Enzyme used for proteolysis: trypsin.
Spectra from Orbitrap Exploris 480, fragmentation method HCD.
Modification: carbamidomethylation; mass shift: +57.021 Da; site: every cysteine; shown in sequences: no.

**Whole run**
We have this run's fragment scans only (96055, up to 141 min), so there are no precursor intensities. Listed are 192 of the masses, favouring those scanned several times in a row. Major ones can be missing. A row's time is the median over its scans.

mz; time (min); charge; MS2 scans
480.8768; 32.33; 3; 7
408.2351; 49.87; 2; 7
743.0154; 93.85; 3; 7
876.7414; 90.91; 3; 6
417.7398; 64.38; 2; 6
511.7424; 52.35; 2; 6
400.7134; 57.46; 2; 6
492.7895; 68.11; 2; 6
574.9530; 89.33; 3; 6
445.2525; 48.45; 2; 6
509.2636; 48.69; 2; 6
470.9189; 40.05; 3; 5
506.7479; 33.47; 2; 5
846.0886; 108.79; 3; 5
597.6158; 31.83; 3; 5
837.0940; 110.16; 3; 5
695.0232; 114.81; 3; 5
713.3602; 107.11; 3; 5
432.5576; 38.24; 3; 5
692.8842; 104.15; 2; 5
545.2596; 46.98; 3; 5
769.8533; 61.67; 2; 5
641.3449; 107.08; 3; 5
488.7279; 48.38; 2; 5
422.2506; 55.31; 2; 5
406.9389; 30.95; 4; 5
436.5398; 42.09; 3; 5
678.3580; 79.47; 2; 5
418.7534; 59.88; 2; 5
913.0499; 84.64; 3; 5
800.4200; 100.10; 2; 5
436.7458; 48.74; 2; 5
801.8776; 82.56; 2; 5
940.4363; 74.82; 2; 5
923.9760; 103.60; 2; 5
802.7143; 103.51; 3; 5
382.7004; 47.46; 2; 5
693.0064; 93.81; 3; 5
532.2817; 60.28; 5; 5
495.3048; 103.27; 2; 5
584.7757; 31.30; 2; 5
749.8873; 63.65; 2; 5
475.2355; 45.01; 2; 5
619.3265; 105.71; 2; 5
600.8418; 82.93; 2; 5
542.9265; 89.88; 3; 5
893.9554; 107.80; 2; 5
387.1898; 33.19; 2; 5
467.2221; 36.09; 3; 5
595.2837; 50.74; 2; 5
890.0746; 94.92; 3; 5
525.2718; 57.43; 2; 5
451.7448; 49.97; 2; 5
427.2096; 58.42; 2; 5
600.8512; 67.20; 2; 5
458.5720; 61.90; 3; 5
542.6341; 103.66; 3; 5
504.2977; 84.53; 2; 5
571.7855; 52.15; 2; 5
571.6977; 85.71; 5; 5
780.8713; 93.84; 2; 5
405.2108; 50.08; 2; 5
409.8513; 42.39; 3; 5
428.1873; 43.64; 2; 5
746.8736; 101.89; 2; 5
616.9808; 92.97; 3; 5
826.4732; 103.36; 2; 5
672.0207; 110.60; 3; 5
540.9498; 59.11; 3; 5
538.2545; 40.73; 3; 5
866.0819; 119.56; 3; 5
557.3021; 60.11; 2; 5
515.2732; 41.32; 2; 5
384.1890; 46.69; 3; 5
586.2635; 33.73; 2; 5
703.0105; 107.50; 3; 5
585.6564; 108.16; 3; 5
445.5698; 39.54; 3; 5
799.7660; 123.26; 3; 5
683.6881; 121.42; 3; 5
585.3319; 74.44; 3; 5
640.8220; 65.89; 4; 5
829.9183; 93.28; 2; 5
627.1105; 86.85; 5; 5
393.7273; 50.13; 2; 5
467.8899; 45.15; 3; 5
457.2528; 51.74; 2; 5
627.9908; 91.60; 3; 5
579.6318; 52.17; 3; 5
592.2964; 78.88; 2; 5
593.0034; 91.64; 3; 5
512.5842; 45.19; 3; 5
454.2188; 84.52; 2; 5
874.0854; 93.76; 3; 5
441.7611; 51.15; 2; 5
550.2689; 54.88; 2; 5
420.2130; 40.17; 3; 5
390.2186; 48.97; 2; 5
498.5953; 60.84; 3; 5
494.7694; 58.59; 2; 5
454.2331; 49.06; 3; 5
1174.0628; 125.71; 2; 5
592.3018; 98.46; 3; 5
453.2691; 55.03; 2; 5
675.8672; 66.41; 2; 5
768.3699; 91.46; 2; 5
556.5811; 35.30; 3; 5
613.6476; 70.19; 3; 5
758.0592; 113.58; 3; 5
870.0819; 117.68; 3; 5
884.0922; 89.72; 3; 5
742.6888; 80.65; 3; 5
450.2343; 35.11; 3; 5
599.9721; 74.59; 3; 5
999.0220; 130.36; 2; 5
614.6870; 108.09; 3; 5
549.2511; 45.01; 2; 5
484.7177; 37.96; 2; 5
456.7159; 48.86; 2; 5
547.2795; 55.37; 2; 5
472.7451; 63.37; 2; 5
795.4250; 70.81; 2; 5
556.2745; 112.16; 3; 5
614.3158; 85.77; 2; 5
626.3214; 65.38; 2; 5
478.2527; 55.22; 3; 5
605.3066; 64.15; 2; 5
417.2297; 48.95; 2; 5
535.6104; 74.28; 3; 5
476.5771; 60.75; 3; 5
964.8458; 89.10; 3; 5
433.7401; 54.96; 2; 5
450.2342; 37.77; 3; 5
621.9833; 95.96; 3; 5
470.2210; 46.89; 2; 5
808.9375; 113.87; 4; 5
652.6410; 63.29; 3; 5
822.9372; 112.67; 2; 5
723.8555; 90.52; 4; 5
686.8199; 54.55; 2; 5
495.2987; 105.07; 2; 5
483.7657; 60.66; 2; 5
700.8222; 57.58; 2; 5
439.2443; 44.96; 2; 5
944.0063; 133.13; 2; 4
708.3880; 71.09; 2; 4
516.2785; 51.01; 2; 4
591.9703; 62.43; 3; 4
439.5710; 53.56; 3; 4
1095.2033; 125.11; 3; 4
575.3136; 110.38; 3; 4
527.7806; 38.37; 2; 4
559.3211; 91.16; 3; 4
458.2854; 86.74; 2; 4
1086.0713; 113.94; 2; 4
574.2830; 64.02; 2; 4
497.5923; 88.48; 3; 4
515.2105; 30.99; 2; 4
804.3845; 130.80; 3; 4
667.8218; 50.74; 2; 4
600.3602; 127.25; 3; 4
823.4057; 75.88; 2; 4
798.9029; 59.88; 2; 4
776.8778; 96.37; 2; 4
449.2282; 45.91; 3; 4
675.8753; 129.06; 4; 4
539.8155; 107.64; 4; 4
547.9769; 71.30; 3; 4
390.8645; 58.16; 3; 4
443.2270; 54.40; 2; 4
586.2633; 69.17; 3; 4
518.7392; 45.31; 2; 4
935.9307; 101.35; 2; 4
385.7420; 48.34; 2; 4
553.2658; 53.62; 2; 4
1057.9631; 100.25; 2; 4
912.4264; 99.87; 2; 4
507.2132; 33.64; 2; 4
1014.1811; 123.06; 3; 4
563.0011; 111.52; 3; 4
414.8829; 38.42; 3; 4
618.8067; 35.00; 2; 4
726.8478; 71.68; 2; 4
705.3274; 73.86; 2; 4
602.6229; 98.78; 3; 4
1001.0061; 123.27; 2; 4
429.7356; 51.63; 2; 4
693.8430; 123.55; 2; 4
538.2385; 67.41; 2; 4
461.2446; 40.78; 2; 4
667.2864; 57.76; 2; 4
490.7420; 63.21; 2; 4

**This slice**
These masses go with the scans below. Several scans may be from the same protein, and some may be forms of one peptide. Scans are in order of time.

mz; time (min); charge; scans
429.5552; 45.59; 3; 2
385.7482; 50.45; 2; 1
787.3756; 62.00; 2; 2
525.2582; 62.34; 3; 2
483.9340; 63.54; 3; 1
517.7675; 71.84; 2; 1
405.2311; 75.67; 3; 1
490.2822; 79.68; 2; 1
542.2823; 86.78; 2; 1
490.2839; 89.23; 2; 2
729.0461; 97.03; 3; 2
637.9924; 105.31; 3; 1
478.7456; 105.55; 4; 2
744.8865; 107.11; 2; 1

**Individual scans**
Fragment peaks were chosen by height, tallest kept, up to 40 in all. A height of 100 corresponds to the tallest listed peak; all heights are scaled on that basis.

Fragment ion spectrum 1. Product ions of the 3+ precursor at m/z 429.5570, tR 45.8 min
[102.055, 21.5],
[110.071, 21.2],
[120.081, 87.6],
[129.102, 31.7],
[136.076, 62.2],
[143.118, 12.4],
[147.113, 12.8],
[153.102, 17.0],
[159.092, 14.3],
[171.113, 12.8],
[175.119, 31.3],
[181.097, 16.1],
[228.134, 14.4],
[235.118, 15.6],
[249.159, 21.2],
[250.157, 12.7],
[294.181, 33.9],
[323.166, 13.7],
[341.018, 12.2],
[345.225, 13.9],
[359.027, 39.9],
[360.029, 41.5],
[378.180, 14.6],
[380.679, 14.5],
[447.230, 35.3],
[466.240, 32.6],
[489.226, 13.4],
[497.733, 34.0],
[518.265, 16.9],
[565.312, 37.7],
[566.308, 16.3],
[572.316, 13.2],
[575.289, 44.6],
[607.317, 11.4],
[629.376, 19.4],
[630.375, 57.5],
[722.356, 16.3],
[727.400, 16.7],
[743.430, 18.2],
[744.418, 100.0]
ID: HGTAVVFGAGGASR
Confidence in the match: highly likely, 90%
Protein: Shikimate dehydrogenase (NADP(+)) (aroE, Q1MNF4, Rhizobium johnstonii)
Fragment matches: imm. H = 110.071, imm. F = 120.081, y_1 = 175.119, y_5 = 447.230, b_5 = 466.240, y_6 = 518.265, b_6 = 565.312, y_7 = 575.289, y_8 = 722.356

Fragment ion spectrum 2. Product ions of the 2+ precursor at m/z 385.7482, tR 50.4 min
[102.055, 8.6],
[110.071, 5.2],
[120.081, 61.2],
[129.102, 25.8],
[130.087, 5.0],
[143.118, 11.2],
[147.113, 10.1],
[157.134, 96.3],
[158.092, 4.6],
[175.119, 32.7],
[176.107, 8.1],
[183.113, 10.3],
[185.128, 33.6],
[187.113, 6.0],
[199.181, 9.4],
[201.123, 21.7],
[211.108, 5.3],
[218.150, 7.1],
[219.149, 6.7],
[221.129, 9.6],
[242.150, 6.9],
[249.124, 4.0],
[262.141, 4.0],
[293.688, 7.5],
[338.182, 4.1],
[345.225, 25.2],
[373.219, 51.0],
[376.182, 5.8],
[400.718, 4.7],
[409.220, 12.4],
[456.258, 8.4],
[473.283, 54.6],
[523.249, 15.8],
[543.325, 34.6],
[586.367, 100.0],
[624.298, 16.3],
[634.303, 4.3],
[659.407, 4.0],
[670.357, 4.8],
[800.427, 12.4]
ID: AIIQAVR
Confidence in the match: highly likely, 90%
Protein: Shikimate dehydrogenase (NADP(+)) (aroE, Q1MNF4, Rhizobium johnstonii)
Fragment matches: a_2 = 157.134, y_1-NH3 = 158.092, y_1 = 175.119, b_2 = 185.128, IQ internal = 242.150, y_5++ = 293.688, y_3 = 345.225, y_4-NH3 = 456.258, y_4 = 473.283, y_5 = 586.367

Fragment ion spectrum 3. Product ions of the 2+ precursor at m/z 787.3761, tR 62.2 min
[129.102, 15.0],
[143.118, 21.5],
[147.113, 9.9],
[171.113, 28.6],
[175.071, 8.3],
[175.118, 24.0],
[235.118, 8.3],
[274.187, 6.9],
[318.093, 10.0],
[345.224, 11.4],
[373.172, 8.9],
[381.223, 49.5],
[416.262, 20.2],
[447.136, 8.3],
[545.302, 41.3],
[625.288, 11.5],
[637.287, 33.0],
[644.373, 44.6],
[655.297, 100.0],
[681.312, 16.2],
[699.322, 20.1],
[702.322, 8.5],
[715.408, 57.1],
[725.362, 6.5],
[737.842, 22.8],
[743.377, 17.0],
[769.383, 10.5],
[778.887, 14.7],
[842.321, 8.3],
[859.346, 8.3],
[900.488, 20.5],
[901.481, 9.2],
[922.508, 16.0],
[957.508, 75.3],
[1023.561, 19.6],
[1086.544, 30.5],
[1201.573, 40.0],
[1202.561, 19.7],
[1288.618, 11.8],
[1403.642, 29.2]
ID: DGSSGFTGGNVTIPHK
Confidence in the match: highly likely, 90%
Protein: Shikimate dehydrogenase (NADP(+)) (aroE, Q1MNF4, Rhizobium johnstonii)
Fragment matches: y_1-H2O = 129.102, y_1 = 147.113, y_3 = 381.223, y_9 = 922.508, y_10 = 1023.561

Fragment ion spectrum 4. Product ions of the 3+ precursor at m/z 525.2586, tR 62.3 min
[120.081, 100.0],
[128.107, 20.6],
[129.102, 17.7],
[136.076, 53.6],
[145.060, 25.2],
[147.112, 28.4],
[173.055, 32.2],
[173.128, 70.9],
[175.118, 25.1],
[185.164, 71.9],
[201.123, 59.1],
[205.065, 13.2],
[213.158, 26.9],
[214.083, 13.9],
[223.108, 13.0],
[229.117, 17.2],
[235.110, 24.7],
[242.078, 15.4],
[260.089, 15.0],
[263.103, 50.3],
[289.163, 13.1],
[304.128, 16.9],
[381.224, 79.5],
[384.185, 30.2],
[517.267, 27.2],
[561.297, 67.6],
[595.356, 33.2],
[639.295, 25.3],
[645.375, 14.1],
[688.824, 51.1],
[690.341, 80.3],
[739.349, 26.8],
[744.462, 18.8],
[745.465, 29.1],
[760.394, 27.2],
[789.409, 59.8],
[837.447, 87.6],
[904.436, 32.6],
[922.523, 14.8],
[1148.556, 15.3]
ID: DGSSGFTGGNVTIPHK
Confidence in the match: highly likely, 90%
Protein: Shikimate dehydrogenase (NADP(+)) (aroE, Q1MNF4, Rhizobium johnstonii)
Fragment matches: imm. F = 120.081, y_1-H2O = 129.102, a_2 = 145.060, y_1 = 147.112, b_2 = 173.055, b_3-H2O = 242.078, b_3 = 260.089, y_3 = 381.224, y_5 = 595.356
Looks chimeric with: FDVEGTVER, charge 2, m/z 526.26; its peaks: y_1 = 175.118, b_2 = 263.103, y_5 = 561.297, y_6 = 690.341, y_7 = 789.409, y_8 = 904.436

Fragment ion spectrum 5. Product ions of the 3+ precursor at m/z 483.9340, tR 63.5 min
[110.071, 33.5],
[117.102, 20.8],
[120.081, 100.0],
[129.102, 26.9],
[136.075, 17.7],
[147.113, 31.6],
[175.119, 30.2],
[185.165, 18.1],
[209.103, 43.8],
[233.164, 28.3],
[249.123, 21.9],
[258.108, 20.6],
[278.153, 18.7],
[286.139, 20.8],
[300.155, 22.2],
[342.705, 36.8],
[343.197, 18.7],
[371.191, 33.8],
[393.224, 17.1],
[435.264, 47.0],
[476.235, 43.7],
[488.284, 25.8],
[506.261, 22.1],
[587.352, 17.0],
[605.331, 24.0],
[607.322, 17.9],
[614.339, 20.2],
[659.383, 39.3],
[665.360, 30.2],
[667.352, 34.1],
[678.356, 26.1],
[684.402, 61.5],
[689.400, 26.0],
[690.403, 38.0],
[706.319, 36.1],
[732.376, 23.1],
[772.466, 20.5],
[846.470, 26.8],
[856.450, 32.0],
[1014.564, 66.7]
ID: VQAHPAGALVEVMK
Confidence in the match: almost certain, 99%
Protein: Shikimate dehydrogenase (NADP(+)) (aroE, Q1MNF4, Rhizobium johnstonii)
Fragment matches: imm. H = 110.071, y_1-H2O = 129.102, y_1 = 147.113, y_2 = 278.153, y_4 = 506.261, y_5 = 605.331, y_13-NH3++ = 667.352, b_8 = 732.376, y_8 = 846.470, y_10 = 1014.564

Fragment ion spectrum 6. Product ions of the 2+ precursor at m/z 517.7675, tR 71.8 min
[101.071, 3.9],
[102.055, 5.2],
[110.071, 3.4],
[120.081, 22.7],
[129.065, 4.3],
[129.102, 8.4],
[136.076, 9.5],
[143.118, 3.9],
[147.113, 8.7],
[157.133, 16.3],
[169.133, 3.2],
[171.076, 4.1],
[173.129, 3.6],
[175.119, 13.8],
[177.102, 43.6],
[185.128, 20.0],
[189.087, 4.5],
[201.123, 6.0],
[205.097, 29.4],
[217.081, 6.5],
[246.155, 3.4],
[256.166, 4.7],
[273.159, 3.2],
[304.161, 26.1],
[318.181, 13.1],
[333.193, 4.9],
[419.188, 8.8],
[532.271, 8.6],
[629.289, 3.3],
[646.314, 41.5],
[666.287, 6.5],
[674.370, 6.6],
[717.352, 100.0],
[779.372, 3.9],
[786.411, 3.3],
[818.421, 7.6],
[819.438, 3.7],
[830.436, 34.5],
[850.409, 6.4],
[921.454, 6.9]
ID: GFIANLDER
Confidence in the match: almost certain, 99%
Protein: Shikimate dehydrogenase (NADP(+)) (aroE, Q1MNF4, Rhizobium johnstonii)
Fragment matches: imm. E = 102.055, imm. F = 120.081, y_1 = 175.119, a_2 = 177.102, b_2 = 205.097, y_2 = 304.161, b_3 = 318.181, y_3 = 419.188, y_4 = 532.271, y_5-NH3 = 629.289, y_5 = 646.314, y_6 = 717.352, y_7 = 830.436
Looks chimeric with: LAAIEGM[+15.9949]WK, charge 2, m/z 517.77; its peaks: y_1 = 147.113, b_2 = 185.128, b_3 = 256.166, y_2 = 333.193, y_5 = 666.287, y_6 = 779.372, y_7 = 850.409, y_8 = 921.454

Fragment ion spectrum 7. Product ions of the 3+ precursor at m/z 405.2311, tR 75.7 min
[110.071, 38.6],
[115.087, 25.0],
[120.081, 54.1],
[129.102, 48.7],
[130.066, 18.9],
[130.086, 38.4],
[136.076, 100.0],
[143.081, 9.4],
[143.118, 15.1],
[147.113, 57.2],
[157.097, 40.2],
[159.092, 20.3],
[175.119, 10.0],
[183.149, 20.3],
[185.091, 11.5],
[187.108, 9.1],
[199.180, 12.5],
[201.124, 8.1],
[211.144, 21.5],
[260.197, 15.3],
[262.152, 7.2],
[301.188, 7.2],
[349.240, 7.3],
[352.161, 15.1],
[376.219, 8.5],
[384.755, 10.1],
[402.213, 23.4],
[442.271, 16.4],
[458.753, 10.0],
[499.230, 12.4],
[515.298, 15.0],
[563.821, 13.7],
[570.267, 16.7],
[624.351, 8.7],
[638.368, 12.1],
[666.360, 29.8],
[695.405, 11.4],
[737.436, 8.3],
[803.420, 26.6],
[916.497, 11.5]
ID: SPLIHGYWLK
Confidence in the match: almost certain, 99%
Protein: Shikimate dehydrogenase (NADP(+)) (aroE, Q1MNF4, Rhizobium johnstonii)
Fragment matches: imm. H = 110.071, y_1-H2O = 129.102, y_1-NH3 = 130.086, imm. Y = 136.076, y_1 = 147.113, a_2 = 157.097, imm. W = 159.092, PL-CO internal = 183.149, b_2 = 185.091, PL internal = 211.144, y_2 = 260.197, y_9+++ = 376.219, y_6++ = 402.213, y_7++ = 458.753, y_8++ = 515.298, y_9++ = 563.821, y_5 = 666.360, y_6 = 803.420, y_7 = 916.497

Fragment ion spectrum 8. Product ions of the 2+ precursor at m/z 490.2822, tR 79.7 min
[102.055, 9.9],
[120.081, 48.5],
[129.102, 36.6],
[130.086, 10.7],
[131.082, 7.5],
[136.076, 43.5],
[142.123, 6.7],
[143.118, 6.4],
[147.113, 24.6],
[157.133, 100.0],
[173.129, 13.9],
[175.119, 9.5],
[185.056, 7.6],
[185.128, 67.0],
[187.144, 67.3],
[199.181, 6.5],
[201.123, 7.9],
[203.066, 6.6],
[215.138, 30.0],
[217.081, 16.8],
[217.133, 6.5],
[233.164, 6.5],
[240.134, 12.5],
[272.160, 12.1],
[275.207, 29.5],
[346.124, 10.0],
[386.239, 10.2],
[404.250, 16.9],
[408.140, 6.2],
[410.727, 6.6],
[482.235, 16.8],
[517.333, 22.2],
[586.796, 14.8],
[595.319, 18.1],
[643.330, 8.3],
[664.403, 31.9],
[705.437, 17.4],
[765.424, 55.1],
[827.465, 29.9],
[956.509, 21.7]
ID: TLGLLGSYR
Confidence in the match: highly likely, 85%
Protein: Shikimate dehydrogenase (NADP(+)) (aroE, Q1MNF4, Rhizobium johnstonii)
Fragment matches: imm. Y = 136.076, y_1 = 175.119, a_2 = 187.144, b_2 = 215.138, b_3 = 272.160, y_4 = 482.235, y_5 = 595.319, y_7 = 765.424
Looks chimeric with: IALTDEYFIEKK, charge 3, m/z 490.60; its peaks: y_1 = 147.113, b_2 = 185.128, y_2 = 275.207, y_3 = 404.250, y_4 = 517.333, b_6 = 643.330, y_5 = 664.403, y_6 = 827.465, y_7 = 956.509

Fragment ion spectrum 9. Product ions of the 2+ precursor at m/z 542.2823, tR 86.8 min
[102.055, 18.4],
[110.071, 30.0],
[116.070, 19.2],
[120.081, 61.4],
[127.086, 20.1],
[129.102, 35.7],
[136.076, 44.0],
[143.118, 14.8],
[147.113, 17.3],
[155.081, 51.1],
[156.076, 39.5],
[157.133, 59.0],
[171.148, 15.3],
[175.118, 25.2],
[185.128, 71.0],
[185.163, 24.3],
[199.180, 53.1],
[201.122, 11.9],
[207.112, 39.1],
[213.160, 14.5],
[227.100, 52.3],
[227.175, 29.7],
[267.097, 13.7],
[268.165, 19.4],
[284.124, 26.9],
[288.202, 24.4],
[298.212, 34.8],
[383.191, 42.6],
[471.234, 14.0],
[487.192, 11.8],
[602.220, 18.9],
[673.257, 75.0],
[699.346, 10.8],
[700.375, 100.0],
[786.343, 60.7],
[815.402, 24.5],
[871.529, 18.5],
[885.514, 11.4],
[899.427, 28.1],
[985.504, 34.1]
ID: ALIIADMEAH
Confidence in the match: highly likely, 90%
Protein: Shikimate dehydrogenase (NADP(+)) (aroE, Q1MNF4, Rhizobium johnstonii)
Fragment matches: imm. E = 102.055, imm. H = 110.071, y_1 = 156.076, a_2 = 157.133, b_2 = 185.128, b_3 = 298.212, y_4 = 487.192, y_5 = 602.220, y_6 = 673.257, y_7 = 786.343, y_8 = 899.427

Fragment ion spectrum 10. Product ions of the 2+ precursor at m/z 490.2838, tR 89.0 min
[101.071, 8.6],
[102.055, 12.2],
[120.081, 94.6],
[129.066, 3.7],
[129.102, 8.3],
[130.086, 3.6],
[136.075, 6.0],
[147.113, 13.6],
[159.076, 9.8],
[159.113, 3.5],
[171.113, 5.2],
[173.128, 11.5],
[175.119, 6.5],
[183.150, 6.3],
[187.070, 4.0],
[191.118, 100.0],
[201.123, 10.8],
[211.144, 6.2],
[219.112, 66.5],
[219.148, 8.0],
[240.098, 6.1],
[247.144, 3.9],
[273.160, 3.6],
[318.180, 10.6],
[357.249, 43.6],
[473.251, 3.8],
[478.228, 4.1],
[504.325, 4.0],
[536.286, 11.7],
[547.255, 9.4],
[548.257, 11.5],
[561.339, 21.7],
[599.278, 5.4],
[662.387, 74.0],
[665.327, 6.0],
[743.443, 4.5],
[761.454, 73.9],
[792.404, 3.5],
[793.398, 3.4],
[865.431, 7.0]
ID: AFVTGFPIK
Confidence in the match: almost certain, 99%
Protein: Shikimate dehydrogenase (NADP(+)) (aroE, Q1MNF4, Rhizobium johnstonii)
Fragment matches: imm. F = 120.081, y_1-H2O = 129.102, y_1-NH3 = 130.086, y_1 = 147.113, TG internal = 159.076, VT-CO internal = 173.128, PI-CO internal = 183.150, a_2 = 191.118, VT internal = 201.123, PI internal = 211.144, b_2 = 219.112, FV-CO internal = 219.148, FV internal = 247.144, b_3 = 318.180, y_3 = 357.249, y_5 = 561.339, y_6 = 662.387, y_7-H2O = 743.443, y_7 = 761.454

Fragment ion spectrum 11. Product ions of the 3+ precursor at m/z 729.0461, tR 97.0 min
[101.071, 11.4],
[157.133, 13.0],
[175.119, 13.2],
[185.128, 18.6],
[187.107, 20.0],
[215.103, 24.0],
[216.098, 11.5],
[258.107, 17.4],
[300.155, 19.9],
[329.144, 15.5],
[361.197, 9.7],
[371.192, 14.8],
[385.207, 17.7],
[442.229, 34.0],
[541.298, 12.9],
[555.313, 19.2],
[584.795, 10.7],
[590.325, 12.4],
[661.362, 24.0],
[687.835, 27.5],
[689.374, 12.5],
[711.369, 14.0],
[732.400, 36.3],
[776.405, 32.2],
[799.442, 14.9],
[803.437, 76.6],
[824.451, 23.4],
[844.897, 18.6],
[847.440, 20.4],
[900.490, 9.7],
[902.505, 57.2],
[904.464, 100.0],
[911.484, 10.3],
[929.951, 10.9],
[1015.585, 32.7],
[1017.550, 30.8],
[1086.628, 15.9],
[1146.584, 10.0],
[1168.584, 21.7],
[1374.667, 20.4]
ID: LADKPDALSQELGASNTLWR
Confidence in the match: almost certain, 99%
Protein: Shikimate dehydrogenase (NADP(+)) (aroE, Q1MNF4, Rhizobium johnstonii)
Fragment matches: imm. Q = 101.071, a_2 = 157.133, y_1 = 175.119, b_2 = 185.128, GAS internal = 216.098, b_3 = 300.155, y_2 = 361.197, b_11++ = 584.795, y_5 = 689.374, b_7 = 711.369, y_6 = 776.405, b_8 = 824.451, y_7 = 847.440, y_8 = 904.464, b_9 = 911.484, y_9 = 1017.550, y_10 = 1146.584, b_11 = 1168.584
Looks chimeric with: IADAALVAAATLSNR, charge 2, m/z 728.91; its peaks: b_4 = 371.192, b_5 = 442.229, b_6 = 555.313, y_5 = 590.325, y_6 = 661.362, y_7 = 732.400, y_8 = 803.437, y_9 = 902.505, y_10 = 1015.585, y_11 = 1086.628

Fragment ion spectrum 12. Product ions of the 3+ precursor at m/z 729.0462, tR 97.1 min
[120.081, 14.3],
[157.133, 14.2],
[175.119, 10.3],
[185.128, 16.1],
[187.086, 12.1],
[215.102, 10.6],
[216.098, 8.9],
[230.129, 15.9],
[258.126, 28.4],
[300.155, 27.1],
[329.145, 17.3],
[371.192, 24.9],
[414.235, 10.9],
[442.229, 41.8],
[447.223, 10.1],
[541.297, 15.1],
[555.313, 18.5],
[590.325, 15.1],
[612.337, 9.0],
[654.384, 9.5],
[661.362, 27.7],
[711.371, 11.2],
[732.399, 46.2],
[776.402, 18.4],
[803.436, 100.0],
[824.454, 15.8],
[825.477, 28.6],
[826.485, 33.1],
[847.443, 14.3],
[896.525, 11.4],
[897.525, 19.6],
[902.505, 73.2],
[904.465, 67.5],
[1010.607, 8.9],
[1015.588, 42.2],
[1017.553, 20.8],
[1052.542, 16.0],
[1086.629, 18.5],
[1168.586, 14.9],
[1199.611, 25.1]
The same precursor as scan 11 and at about the same time. Recurring here: scan 11's b_7, b_8, b_11, y_1, y_6, y_7, y_8 and y_9.
ID: LADKPDALSQELGASNTLWR
Confidence in the match: highly likely, 90%
Protein: Shikimate dehydrogenase (NADP(+)) (aroE, Q1MNF4, Rhizobium johnstonii)
Fragment matches: a_2 = 157.133, y_1 = 175.119, b_2 = 185.128, GAS internal = 216.098, b_3 = 300.155, b_7 = 711.371, y_6 = 776.402, b_8 = 824.454, y_7 = 847.443, y_8 = 904.465, y_9 = 1017.553, b_11 = 1168.586
Looks chimeric with: IADAALVAAATLSNR, charge 2, m/z 728.91; its peaks: b_4 = 371.192, b_5 = 442.229, b_6 = 555.313, y_5 = 590.325, b_7 = 654.384, y_6 = 661.362, y_7 = 732.399, y_8 = 803.436, y_9 = 902.505, y_10 = 1015.588, y_11 = 1086.629

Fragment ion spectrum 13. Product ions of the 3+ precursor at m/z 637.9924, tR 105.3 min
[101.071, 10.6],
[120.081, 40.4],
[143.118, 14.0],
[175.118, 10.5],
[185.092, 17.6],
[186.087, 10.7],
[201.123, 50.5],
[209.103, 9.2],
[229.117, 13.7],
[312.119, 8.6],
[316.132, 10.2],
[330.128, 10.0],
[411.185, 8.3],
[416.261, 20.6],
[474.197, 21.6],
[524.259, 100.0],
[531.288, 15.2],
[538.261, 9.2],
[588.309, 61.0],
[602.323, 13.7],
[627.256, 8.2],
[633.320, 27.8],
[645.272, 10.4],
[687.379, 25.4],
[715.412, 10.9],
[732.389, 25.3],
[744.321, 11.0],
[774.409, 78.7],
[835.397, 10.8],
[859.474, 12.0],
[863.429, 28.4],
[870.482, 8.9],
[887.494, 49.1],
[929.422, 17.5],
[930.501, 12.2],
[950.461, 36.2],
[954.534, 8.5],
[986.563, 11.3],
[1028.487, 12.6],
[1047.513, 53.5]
ID: AHEVTPEAFADFIHSLK
Confidence in the match: highly likely, 90%
Protein: Shikimate dehydrogenase (NADP(+)) (aroE, Q1MNF4, Rhizobium johnstonii)
Fragment matches: imm. F = 120.081, b_2 = 209.103, b_5 = 538.261, b_8 = 835.397, y_7 = 859.474, y_8 = 930.501
Looks chimeric with: DIPSMVSELER, charge 2, m/z 638.32; its peaks: y_1 = 175.118, b_2 = 229.117, y_5 = 633.320, y_6 = 732.389, y_7 = 863.429, y_8 = 950.461, y_9 = 1047.513

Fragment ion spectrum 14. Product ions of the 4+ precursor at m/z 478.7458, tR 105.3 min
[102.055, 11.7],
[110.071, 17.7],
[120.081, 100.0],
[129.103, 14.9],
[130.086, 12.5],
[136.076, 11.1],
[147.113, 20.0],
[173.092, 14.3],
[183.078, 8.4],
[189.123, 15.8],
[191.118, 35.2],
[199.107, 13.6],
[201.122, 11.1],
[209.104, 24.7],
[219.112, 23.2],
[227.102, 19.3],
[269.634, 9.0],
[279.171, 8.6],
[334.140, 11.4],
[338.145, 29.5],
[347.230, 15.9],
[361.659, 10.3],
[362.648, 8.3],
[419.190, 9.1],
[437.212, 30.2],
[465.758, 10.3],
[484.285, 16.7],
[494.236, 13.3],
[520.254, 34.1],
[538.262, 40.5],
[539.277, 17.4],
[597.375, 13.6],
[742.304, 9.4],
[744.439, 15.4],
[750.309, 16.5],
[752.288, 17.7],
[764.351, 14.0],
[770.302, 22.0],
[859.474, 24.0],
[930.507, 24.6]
The same neutral mass as scan 13, in a different charge state and at about the same time. Shared peaks include scan 13's b_2, b_5, y_7 and y_8.
ID: AHEVTPEAFADFIHSLK
Confidence in the match: almost certain, 99%
Protein: Shikimate dehydrogenase (NADP(+)) (aroE, Q1MNF4, Rhizobium johnstonii)
Fragment matches: imm. E = 102.055, imm. H = 110.071, imm. F = 120.081, y_1-H2O = 129.103, y_1-NH3 = 130.086, y_1 = 147.113, TP internal = 199.107, VT internal = 201.122, b_2 = 209.104, b_4++ = 219.112, PE internal = 227.102, b_5++ = 269.634, FAD internal = 334.140, b_3 = 338.145, y_3 = 347.230, EAFA internal = 419.190, b_4 = 437.212, y_8++ = 465.758, y_4 = 484.285, b_5-H2O = 520.254, b_5 = 538.262, y_5 = 597.375, y_6 = 744.439, b_7 = 764.351, y_7 = 859.474, y_8 = 930.507

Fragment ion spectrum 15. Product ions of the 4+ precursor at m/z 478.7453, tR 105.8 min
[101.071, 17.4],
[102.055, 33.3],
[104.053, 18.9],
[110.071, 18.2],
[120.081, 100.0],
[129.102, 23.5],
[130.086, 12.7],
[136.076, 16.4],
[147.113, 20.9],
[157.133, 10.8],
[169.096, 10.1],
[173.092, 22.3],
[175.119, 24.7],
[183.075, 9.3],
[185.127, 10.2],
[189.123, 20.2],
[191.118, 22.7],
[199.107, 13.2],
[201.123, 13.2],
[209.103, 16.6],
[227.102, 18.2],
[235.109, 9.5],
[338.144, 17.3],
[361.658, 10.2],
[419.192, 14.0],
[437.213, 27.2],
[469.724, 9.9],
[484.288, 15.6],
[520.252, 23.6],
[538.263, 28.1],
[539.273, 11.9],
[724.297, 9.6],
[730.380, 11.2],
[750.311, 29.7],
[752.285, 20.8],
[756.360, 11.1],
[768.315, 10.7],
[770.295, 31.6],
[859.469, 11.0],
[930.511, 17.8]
Same precursor as scan 14 and at about the same time. The peaks in common include that scan's b_2, b_3, b_4, b_5, y_1, y_4, y_7 and y_8.
ID: AHEVTPEAFADFIHSLK
Confidence in the match: almost certain, 99%
Protein: Shikimate dehydrogenase (NADP(+)) (aroE, Q1MNF4, Rhizobium johnstonii)
Fragment matches: imm. E = 102.055, imm. H = 110.071, imm. F = 120.081, y_1-H2O = 129.102, y_1-NH3 = 130.086, y_1 = 147.113, b_2 = 209.103, b_3 = 338.144, EAFA internal = 419.192, b_4 = 437.213, y_4 = 484.288, b_5-H2O = 520.252, b_5 = 538.263, y_7 = 859.469, y_8 = 930.511

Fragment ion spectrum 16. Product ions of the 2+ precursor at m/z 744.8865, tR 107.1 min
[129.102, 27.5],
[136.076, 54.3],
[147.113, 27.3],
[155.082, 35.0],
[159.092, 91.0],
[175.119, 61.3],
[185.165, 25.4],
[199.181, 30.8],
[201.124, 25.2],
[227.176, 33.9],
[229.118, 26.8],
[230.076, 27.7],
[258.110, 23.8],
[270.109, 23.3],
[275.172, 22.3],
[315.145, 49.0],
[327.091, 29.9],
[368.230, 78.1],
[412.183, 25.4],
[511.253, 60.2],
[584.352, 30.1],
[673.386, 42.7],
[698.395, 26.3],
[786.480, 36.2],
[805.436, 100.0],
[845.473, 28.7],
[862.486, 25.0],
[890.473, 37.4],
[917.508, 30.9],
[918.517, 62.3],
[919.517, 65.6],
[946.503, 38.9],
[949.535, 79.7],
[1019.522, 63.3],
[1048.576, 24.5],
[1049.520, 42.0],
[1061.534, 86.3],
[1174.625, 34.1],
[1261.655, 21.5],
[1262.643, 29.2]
ID: GAWIDTFNPQALR
Confidence in the match: almost certain, 98%
Protein: Acetyltransferase (RL3503, Q1MDI6, Rhizobium johnstonii)
Fragment matches: imm. W = 159.092, y_1 = 175.119, b_3 = 315.145, y_5 = 584.352, y_6 = 698.395, y_7 = 845.473, y_8 = 946.503, y_9 = 1061.534, y_10 = 1174.625

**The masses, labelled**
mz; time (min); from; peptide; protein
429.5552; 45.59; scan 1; HGTAVVFGAGGASR; aroE
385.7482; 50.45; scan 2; AIIQAVR; aroE
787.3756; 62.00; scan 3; DGSSGFTGGNVTIPHK; aroE
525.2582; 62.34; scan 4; DGSSGFTGGNVTIPHK; aroE
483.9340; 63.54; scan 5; VQAHPAGALVEVMK; aroE
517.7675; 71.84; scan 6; GFIANLDER; aroE
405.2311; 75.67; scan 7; SPLIHGYWLK; aroE
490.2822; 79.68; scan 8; TLGLLGSYR; aroE
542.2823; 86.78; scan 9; ALIIADMEAH; aroE
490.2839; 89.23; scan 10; AFVTGFPIK; aroE
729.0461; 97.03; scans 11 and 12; LADKPDALSQELGASNTLWR; aroE
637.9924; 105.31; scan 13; AHEVTPEAFADFIHSLK; aroE
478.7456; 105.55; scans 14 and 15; AHEVTPEAFADFIHSLK; aroE
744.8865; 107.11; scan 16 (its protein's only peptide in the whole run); GAWIDTFNPQALR; Acetyltransferase (Q1MDI6) (rests on one peptide)

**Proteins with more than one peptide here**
- Scans 1, 2, 3, 4, 5, 6, 7, 8, 9, 10, 11, 12, 13, 14 and 15: 11 peptides of Shikimate dehydrogenase (NADP(+)) (aroE, Q1MNF4, Rhizobium johnstonii). These scans cover residues 12-20, 24-75, 81-100, 114-122, 129-149, 177-190 and 276-285 of its 285 residues.